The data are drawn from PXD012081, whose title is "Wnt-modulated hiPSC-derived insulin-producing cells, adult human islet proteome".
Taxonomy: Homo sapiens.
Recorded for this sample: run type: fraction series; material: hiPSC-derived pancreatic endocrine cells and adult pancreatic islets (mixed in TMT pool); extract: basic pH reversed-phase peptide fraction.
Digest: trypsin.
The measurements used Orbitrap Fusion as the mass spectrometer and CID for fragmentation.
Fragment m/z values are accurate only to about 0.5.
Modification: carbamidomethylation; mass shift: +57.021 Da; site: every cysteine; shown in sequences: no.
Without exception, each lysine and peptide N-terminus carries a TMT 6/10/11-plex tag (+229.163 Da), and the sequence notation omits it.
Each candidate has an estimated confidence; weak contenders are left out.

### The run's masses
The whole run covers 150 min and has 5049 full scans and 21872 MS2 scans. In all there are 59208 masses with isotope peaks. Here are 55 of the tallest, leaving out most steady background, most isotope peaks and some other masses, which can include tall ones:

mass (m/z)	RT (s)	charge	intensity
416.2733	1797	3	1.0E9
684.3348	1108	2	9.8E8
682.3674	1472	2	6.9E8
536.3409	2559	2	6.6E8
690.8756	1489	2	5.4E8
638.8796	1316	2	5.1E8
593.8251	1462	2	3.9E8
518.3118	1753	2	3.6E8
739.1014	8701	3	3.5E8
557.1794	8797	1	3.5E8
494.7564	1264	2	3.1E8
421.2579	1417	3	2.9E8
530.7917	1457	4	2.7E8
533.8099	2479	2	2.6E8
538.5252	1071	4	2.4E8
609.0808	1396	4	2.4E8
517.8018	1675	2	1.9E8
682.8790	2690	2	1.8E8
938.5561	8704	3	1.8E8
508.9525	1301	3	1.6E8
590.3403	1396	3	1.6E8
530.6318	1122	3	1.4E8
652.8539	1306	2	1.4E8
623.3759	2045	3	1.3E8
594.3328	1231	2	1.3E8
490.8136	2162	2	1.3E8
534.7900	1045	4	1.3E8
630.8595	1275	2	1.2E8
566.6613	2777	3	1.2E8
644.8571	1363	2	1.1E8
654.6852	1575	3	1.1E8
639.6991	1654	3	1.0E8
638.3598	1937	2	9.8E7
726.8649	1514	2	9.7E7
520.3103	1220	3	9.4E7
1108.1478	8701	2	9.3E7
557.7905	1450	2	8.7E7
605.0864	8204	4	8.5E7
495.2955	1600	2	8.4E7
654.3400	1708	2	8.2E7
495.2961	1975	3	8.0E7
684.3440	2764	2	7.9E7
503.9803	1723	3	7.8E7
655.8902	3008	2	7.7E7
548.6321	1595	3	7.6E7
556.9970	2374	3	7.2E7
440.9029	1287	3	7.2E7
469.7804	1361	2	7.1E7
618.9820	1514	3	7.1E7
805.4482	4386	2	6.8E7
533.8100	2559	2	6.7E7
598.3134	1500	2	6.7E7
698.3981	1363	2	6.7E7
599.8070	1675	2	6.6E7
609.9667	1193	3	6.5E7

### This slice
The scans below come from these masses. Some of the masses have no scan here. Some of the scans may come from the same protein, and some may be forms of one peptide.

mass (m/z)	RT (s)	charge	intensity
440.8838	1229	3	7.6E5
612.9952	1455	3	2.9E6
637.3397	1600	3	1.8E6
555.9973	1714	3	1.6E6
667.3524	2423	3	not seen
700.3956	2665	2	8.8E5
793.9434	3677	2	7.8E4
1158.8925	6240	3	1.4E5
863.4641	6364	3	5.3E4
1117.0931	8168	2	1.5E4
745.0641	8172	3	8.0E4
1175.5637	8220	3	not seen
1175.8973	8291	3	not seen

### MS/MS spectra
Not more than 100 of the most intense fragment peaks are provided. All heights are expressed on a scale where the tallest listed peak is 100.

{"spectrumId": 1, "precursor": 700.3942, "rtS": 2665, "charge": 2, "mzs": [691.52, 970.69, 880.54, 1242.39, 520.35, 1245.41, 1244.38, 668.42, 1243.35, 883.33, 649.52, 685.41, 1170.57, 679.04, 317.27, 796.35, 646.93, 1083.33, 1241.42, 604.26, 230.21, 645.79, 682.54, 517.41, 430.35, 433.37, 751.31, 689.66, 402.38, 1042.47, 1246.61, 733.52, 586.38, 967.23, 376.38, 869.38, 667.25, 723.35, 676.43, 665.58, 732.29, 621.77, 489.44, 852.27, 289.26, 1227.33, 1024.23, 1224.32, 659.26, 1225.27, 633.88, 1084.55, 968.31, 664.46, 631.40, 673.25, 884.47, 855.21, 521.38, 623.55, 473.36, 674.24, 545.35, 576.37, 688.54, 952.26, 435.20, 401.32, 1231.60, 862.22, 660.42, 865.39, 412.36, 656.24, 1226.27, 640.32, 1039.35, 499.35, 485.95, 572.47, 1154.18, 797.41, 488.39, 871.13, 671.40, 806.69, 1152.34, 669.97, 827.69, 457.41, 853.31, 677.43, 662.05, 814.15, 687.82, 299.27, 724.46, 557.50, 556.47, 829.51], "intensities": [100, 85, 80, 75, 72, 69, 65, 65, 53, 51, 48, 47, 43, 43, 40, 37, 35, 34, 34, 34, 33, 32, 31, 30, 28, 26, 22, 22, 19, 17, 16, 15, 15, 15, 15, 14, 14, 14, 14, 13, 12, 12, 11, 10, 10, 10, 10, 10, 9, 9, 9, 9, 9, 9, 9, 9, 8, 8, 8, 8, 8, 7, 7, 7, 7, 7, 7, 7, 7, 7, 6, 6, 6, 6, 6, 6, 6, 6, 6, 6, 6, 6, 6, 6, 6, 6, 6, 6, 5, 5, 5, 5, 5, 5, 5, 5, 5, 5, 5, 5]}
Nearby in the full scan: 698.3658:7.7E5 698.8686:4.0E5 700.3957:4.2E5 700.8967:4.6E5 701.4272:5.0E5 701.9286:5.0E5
Best match: SLSSFESGK
How sure: 0.99
Not ruled out: none found
Protein: Serine/threonine-protein kinase SMG1 (SMG1, Q96Q15)
Ions assigned: 289.26 a1, 317.27 b1, 376.38 y1, 402.38 a2, 412.36 b2-H2O, 430.35 b2, 433.37 y2, 485.95 y7^2+, 489.44 a3, 499.35 b3-H2O, 517.41 b3, 520.35 y3, 521.38 y3 isotope, 576.37 a4, 586.38 b4-H2O, 604.26 b4, 631.40 y4-H2O, 649.52 y4, 691.52 p-H2O^2+, 733.52 b5-H2O, 751.31 b5, 796.35 y5, 797.41 y5 isotope, 865.39 y6-H2O, 880.54 b6, 883.33 y6, 884.47 y6 isotope, 970.69 y7

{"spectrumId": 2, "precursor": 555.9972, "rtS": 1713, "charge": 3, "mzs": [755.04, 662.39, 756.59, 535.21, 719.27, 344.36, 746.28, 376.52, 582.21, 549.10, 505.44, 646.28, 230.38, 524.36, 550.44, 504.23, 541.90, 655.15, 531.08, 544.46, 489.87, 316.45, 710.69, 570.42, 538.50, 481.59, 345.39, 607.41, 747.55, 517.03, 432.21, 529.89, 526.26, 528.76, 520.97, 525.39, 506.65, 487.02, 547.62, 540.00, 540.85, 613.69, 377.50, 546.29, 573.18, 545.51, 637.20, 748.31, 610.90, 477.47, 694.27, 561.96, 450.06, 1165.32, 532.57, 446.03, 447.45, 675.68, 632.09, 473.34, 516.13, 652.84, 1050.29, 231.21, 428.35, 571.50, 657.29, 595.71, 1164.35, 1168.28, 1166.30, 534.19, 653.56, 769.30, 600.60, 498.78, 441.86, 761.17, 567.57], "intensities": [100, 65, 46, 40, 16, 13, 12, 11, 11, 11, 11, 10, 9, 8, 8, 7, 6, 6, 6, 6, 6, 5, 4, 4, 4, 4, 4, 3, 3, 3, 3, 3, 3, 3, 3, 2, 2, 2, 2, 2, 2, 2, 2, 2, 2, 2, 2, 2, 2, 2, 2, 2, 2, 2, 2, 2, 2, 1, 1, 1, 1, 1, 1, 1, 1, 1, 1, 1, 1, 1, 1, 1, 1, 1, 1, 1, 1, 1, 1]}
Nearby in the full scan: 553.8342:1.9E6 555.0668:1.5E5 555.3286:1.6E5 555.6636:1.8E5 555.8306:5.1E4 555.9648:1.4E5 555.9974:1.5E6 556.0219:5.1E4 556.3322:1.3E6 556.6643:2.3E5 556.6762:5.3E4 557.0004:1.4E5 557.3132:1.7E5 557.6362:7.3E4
Best match: NPESFKEK
How sure: 0.99
Not ruled out: none found
Protein: HIG1 domain family member 2A, mitochondrial (HIGD2A, Q9BW72)
Ions assigned: 316.45 a1, 344.36 b1, 376.52 y1, 377.50 y1 isotope, 505.44 y2, 549.10 y5^2+, 570.42 b3, 571.50 b3 isotope, 613.69 y6^2+, 646.28 b7^2+, 662.39 y7^2+

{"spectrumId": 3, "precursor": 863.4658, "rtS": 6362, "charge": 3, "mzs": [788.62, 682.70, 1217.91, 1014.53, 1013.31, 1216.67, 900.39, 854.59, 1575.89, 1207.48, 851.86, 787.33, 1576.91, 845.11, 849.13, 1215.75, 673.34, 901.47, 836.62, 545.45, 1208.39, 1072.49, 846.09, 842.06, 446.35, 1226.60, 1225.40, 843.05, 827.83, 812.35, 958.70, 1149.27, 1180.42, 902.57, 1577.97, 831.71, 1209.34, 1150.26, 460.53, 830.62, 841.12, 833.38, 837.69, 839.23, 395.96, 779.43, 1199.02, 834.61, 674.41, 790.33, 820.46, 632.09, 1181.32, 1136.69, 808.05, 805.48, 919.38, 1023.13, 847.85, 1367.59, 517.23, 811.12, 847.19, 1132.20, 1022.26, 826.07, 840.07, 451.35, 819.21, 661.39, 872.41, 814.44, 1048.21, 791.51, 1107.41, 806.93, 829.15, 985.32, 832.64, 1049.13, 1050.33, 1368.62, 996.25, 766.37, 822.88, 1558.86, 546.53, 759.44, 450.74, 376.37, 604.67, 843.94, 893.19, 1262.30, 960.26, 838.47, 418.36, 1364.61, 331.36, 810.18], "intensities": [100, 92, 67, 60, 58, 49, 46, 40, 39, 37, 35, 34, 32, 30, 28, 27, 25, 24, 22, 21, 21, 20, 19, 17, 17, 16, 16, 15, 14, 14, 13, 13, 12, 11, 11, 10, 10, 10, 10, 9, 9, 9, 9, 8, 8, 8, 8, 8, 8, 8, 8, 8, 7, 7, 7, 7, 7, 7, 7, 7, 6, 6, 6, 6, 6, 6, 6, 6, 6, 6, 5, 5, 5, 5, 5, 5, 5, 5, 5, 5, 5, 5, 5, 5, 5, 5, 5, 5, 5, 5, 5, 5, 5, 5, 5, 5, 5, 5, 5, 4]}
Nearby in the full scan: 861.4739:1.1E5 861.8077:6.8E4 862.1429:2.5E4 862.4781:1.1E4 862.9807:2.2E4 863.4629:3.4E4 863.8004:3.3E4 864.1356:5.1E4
Best match: SEVQNLLPDTITEEEKER
How sure: 0.99
Not ruled out: none found
Protein: Serine/threonine-protein kinase SMG1 (SMG1, Q96Q15)
Ions assigned: 331.36 y3^2+, 395.96 y4^2+, 418.36 a2, 446.35 b2, 460.53 y5^2+, 517.23 a3, 545.45 b3, 546.53 b3 isotope, 661.39 y3, 673.34 b4, 674.41 b4 isotope, 682.70 y9^2+, 779.43 y11-H2O^2+, 787.33 b5, 788.62 y11^2+, 790.33 y4, 845.11 y12^2+, 900.39 b6 or b14^2+, 919.38 y5, 958.70 y14^2+, 1072.49 y16^2+, 1136.69 y17^2+, 1207.48 b17^2+, 1225.40 b9, 1575.89 y11, 1576.91 y11 isotope

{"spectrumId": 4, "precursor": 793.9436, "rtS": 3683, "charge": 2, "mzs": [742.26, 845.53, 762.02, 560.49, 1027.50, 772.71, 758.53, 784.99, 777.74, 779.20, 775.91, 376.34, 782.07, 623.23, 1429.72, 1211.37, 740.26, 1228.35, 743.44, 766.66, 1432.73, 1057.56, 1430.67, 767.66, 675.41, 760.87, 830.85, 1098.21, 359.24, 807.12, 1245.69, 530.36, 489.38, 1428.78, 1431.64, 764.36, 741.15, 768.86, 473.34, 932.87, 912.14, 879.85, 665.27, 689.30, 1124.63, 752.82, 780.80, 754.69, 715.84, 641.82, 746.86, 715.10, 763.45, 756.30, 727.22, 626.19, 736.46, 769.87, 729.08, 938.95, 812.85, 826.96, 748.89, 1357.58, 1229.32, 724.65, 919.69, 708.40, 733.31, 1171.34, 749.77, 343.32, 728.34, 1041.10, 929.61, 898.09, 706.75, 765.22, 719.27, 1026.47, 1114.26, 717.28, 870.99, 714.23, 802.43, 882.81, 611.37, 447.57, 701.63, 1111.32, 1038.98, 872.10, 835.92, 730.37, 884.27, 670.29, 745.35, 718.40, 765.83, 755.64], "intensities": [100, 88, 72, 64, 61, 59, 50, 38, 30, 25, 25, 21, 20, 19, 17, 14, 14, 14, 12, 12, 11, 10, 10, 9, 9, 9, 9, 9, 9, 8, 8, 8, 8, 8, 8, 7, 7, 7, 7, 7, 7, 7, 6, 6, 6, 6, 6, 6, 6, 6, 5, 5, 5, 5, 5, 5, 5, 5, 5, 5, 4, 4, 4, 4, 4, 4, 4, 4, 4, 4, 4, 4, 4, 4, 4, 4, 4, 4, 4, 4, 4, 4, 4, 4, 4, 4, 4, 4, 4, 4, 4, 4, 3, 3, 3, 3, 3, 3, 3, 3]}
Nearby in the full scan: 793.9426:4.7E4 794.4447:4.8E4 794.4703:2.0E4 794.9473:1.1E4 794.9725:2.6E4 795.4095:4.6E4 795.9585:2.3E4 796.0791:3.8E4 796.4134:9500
Best match: EGGGPDGLDALK
How sure: 0.99
Not ruled out: none found
Protein: PiggyBac transposable element-derived protein 5 (PGBD5, Q8N414)
Ions assigned: 359.24 b1, 376.34 y1, 473.34 b3, 489.38 y2, 530.36 b4, 560.49 y3, 675.41 y4, 742.26 b6, 743.44 b6 isotope, 784.99 p-H2O^2+, 845.53 y6, 1027.50 b9, 1057.56 y8, 1211.37 b11

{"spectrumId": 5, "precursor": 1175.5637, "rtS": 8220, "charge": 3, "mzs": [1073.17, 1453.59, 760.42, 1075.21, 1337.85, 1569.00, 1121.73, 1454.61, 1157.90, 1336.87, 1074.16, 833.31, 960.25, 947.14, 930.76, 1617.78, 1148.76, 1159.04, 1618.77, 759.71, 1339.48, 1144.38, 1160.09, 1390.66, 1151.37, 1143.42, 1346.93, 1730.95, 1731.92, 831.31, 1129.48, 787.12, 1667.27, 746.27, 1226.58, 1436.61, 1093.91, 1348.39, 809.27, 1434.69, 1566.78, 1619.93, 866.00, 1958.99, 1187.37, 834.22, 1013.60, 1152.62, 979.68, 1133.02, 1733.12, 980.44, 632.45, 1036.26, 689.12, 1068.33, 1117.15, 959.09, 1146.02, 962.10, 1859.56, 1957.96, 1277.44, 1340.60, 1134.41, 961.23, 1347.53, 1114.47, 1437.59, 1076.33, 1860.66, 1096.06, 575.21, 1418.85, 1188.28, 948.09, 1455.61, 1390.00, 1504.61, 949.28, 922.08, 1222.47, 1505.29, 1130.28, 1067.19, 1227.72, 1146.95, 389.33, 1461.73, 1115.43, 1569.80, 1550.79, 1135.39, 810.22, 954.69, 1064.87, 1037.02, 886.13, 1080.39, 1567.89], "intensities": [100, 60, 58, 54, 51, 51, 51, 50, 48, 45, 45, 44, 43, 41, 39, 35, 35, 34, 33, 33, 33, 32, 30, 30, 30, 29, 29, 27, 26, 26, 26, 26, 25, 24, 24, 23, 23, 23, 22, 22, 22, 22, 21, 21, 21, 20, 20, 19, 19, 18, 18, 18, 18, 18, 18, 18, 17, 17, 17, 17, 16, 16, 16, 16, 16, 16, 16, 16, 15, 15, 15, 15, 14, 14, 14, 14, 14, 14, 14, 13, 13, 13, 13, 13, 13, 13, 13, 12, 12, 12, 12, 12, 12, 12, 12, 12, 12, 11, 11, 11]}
Best match: DTEGGAAEINCNGVIEVINYTQNSNNETLR
How sure: 0.99
Not ruled out: none found
Protein: SRSF protein kinase 1 (SRPK1, Q96SB4)
Ions assigned: 389.33 y3, 575.21 b3, 689.12 b5, 746.27 y6, 760.42 b6, 831.31 b7, 833.31 y7, 834.22 y7 isotope, 866.00 b15^2+, 930.76 b16^2+, 947.14 y8, 948.09 y8 isotope, 954.69 y16^2+, 960.25 b8, 961.23 b8 isotope, 1036.26 b18^2+, 1073.17 b9, 1074.16 b9 isotope, 1075.21 y9, 1076.33 y9 isotope, 1187.37 b10, 1188.28 b10 isotope, 1226.58 y21^2+, 1339.48 y11, 1340.60 y11 isotope, 1347.53 b11 or y23^2+, 1390.00 b24^2+, 1418.85 y25^2+, 1436.61 y12-NH3, 1437.59 y12-NH3 isotope, 1453.59 y12, 1454.61 y12 isotope, 1566.78 y13, 1567.89 y13 isotope, 1569.00 b27^2+, 1617.78 b14, 1618.77 b14 isotope, 1859.56 b16, 1860.66 b16 isotope

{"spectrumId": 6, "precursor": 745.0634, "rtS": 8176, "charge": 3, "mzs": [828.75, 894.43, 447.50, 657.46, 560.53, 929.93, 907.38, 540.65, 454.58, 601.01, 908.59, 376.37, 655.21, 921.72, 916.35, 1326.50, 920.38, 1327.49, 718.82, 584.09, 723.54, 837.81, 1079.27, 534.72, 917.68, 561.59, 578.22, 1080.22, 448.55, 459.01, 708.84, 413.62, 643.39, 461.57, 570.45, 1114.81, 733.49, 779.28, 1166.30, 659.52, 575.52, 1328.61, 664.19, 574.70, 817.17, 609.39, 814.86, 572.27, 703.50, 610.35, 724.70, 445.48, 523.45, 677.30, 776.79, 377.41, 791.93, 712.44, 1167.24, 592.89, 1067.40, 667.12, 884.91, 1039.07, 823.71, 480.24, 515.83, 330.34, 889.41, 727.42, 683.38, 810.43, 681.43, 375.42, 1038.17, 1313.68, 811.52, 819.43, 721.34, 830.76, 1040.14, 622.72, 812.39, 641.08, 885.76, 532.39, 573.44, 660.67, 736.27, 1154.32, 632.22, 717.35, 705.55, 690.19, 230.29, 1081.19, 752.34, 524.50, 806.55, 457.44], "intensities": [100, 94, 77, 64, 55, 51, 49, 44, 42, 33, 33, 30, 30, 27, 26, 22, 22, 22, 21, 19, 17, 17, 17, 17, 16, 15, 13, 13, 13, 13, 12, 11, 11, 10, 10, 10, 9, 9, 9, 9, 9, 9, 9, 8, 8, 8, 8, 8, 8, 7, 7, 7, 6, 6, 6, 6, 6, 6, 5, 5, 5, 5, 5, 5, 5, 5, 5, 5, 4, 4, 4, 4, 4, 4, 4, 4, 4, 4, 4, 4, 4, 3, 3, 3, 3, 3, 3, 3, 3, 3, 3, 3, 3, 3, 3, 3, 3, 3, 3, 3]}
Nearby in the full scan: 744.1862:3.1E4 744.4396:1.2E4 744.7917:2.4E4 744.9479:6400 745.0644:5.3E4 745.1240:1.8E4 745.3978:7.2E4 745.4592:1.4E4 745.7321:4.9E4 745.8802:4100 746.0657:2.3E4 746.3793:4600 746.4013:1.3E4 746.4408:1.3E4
Best match: NLLSCVYSCPSYIAK
How sure: 0.99
Not ruled out: none found
Protein: HEAT repeat-containing protein 1 (HEATR1, Q9H583)
Ions assigned: 376.37 y1, 377.41 y1 isotope, 447.50 y2, 448.55 y2 isotope, 454.58 y6^2+, 457.44 b2, 459.01 b6^2+, 534.72 y7^2+, 540.65 b7^2+, 560.53 y3, 561.59 y3 isotope, 570.45 b3, 578.22 y8^2+, 584.09 b8^2+, 657.46 b4, 659.52 y9^2+, 664.19 b9^2+, 708.84 y10^2+, 712.44 b10^2+, 723.54 y4, 724.70 y4 isotope, 810.43 y5, 828.75 b12-H2O^2+, 837.81 b12^2+, 894.43 b13^2+, 907.38 y6, 916.35 b6, 929.93 b14^2+, 1326.50 b9, 1327.49 b9 isotope

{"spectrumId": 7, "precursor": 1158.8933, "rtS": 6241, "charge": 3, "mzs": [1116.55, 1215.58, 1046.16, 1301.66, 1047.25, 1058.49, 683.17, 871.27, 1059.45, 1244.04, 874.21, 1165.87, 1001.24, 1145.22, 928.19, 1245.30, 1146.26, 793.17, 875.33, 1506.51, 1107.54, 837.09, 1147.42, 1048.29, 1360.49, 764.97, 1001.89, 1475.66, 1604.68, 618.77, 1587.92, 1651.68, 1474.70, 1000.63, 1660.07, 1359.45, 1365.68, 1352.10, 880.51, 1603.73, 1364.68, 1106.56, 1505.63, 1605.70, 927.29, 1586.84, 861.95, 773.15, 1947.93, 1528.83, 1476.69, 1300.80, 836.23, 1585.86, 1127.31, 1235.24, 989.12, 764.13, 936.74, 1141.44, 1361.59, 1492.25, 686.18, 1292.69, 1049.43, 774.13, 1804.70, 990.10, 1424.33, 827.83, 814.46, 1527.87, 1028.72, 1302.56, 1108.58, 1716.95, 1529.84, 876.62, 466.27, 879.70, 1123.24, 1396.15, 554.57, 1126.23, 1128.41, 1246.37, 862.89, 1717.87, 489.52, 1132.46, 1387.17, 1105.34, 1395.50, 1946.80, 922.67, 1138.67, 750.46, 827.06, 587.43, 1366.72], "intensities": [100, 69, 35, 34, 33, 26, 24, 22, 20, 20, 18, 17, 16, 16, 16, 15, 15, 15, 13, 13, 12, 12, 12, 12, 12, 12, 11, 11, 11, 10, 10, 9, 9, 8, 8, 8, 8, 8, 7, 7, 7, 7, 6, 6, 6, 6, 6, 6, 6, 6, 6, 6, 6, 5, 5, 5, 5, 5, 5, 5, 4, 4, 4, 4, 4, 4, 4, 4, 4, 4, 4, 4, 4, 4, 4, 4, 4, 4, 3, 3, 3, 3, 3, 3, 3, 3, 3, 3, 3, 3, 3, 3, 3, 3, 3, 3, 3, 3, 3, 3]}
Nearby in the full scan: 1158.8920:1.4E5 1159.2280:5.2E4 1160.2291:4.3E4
Best match: unassigned

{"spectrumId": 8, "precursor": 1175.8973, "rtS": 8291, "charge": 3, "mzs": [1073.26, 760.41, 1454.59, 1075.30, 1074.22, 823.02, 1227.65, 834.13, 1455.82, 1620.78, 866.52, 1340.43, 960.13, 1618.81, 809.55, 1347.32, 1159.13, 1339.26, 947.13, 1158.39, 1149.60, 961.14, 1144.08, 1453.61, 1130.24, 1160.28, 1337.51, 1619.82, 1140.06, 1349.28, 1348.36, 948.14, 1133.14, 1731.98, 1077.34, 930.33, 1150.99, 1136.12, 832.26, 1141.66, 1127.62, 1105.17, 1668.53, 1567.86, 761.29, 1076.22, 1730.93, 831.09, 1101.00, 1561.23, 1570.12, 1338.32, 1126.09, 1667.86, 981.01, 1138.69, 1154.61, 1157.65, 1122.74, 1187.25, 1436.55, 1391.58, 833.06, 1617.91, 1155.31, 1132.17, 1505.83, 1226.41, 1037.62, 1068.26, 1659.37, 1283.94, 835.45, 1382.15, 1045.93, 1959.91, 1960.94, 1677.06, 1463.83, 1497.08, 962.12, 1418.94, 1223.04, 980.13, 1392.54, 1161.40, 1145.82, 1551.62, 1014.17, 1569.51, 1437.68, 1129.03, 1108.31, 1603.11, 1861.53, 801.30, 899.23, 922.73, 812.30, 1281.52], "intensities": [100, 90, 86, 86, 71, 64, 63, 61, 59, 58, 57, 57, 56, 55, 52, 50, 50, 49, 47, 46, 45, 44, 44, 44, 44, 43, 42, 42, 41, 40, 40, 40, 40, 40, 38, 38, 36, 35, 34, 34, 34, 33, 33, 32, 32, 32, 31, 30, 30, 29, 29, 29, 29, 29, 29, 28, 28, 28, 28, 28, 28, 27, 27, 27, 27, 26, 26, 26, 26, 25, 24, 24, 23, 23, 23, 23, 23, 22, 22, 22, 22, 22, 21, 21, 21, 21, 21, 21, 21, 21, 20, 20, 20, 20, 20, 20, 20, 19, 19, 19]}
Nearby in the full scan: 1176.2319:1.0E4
Best match: DTEGGAAEINCNGVIEVINYTQNSNNETLR selected as M+1
How sure: 0.15
Not ruled out: DTEGGAAEINCNGVIEVINYTQNSNN[Deamidated]ETLR [0.15]; DTEGGAAEINCN[Deamidated]GVIEVINYTQNSNNETLR [0.10]; DTEGGAAEINCNGVIEVINYTQNSN[Deamidated]NETLR [0.10]
Protein: SRSF protein kinase 1 (SRPK1, Q96SB4), if the peptide is right
Ions assigned (first sequence): 831.09 b7, 930.33 b16^2+, 947.13 y8, 960.13 b8, 980.13 b17^2+, 1073.26 b9, 1074.22 b9 isotope, 1075.30 y9, 1076.22 y9 isotope, 1187.25 b10, 1226.41 y21^2+, 1337.51 b23-H2O^2+, 1339.26 y11, 1347.32 b11 or y23^2+, 1418.94 y25^2+, 1453.61 y12, 1618.81 b28^2+

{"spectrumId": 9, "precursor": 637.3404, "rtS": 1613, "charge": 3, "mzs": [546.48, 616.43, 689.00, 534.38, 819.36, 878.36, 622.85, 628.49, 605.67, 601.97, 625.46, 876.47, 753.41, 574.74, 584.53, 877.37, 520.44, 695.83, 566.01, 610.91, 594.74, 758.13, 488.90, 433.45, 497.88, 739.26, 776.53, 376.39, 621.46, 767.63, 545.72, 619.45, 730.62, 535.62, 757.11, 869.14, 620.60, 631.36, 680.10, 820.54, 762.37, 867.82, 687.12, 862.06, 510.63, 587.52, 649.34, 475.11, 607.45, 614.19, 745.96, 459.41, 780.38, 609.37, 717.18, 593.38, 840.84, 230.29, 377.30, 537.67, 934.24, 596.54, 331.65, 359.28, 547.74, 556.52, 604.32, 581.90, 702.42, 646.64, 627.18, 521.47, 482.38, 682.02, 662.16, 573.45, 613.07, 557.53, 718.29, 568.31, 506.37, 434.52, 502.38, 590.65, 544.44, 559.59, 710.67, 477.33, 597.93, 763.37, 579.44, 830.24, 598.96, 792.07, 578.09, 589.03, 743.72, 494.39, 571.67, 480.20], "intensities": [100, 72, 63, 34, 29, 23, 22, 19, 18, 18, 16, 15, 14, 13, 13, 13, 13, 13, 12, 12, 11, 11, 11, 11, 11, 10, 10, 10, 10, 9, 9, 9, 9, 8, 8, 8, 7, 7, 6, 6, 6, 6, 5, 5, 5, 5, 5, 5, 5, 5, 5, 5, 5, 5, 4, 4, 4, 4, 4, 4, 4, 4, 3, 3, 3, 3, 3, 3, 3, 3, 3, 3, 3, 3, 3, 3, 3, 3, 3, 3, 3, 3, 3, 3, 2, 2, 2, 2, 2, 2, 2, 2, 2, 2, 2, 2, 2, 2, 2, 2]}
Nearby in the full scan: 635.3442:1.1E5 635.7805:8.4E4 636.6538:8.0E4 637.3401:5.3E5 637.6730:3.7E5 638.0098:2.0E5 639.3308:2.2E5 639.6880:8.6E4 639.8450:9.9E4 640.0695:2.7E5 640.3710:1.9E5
Best match: EFRGQEN[Deamidated]GLDGTK
How sure: 0.95
Not ruled out: none found
Protein: Ubiquitin-associated protein 2-like (UBAP2L, Q14157)
Ions assigned: 376.39 y1, 477.33 y2, 488.90 b6^2+, 506.37 b2, 534.38 y3, 546.48 b7^2+, 566.01 b8-H2O^2+, 574.74 b8^2+, 649.34 y4, 689.00 b10^2+, 762.37 y5, 763.37 y5 isotope, 767.63 y12-H2O^2+ or b12^2+, 776.53 y12^2+, 819.36 y6, 820.54 y6 isotope

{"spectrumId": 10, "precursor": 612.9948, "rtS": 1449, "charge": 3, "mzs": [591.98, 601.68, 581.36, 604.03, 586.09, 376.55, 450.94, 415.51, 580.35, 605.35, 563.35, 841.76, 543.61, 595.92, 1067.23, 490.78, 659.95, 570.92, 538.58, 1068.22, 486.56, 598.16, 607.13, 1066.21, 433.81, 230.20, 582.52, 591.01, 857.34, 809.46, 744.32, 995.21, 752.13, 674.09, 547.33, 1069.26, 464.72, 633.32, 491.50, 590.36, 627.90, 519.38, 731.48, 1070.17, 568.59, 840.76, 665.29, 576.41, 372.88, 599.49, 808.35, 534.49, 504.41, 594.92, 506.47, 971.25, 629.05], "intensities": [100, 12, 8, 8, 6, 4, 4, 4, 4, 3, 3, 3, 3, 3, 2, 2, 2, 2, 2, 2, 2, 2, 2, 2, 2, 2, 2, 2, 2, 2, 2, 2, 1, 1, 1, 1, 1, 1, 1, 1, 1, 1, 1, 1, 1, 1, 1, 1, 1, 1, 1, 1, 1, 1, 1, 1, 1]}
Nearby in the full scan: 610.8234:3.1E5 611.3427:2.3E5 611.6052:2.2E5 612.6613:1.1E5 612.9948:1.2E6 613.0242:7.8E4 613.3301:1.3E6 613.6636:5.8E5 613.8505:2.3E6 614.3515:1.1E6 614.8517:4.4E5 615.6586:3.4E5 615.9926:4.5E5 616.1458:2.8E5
Best match: HTIYINNM[Oxidation]NDK
How sure: 0.99
Not ruled out: none found
Protein: U2 small nuclear ribonucleoprotein B'' (SNRPB2, P08579)
Ions assigned: 490.78 y6^2+, 543.61 b7^2+, 563.35 b3-H2O, 581.36 b3, 582.52 b3 isotope, 605.35 y3

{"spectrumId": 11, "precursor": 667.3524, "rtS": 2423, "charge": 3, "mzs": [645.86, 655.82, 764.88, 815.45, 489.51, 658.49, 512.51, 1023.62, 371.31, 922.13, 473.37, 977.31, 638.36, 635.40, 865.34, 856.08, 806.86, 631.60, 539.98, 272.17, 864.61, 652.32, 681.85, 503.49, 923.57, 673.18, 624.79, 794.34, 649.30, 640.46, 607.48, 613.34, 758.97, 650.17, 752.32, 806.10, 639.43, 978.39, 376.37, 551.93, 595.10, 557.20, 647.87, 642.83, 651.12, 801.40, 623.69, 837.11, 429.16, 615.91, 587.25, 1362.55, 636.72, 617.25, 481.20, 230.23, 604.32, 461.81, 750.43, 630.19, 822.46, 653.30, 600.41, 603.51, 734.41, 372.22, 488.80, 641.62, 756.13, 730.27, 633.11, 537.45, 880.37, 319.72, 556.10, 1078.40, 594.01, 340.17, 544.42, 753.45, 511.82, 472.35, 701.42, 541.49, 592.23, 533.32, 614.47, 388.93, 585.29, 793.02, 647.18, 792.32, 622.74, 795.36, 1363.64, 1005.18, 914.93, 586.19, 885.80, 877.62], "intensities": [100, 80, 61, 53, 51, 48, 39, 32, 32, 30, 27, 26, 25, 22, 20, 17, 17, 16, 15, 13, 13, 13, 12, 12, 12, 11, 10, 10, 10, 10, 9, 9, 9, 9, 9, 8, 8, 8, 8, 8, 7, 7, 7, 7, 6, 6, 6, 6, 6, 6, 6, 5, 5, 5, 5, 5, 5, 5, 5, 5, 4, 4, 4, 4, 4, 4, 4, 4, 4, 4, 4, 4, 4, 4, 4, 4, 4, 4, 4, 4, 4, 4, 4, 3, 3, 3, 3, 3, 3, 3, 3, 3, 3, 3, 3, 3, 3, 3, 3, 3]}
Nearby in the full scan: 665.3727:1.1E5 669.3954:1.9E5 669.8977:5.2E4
Best match: AQDSYQTPQNPGIVPR
How sure: 0.99
Not ruled out: none found
Protein: Serine/threonine-protein kinase SMG1 (SMG1, Q96Q15)
Ions assigned: 272.17 y2, 371.31 y3, 372.22 y3 isotope, 429.16 b2, 489.51 y9^2+, 512.51 b7^2+, 539.98 y10^2+, 541.49 y5, 544.42 b3, 613.34 b4-H2O, 614.47 b4-H2O isotope, 624.79 b9^2+, 638.36 y6, 639.43 y6 isotope, 681.85 b10^2+, 734.41 y7-H2O, 752.32 y7, 753.45 y7 isotope, 758.97 b12^2+, 794.34 b5, 795.36 b5 isotope, 815.45 b13^2+, 856.08 b14-H2O^2+, 865.34 b14^2+, 880.37 y8, 977.31 y9, 978.39 y9 isotope, 1023.62 b7, 1362.55 b10, 1363.64 b10 isotope

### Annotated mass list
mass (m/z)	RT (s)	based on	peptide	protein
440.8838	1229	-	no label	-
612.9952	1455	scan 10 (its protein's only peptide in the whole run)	HTIYINNM[Oxidation]NDK	SNRPB2 (rests on one peptide)
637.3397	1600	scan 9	EFRGQEN[Deamidated]GLDGTK	UBAP2L
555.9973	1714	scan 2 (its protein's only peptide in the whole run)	NPESFKEK	HIGD2A (rests on one peptide)
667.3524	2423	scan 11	AQDSYQTPQNPGIVPR	SMG1
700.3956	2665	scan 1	SLSSFESGK	SMG1
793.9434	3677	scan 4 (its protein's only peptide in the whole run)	EGGGPDGLDALK	PGBD5 (rests on one peptide)
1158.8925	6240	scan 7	no label	-
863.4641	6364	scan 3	SEVQNLLPDTITEEEKER	SMG1
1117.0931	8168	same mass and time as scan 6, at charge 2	NLLSCVYSCPSYIAK	HEATR1
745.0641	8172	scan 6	NLLSCVYSCPSYIAK	HEATR1
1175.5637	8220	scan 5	DTEGGAAEINCNGVIEVINYTQNSNNETLR	SRPK1
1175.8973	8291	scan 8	DTEGGAAEINCNGVIEVINYTQNSNNETLR selected as M+1 (only a guess)	SRPK1, if the peptide is right

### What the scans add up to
- Scans 1, 3 and 11: 3 peptides of Serine/threonine-protein kinase SMG1 (SMG1, Q96Q15). These scans cover residues 1233-1241, 1651-1668 and 2233-2248 of its 3661 residues.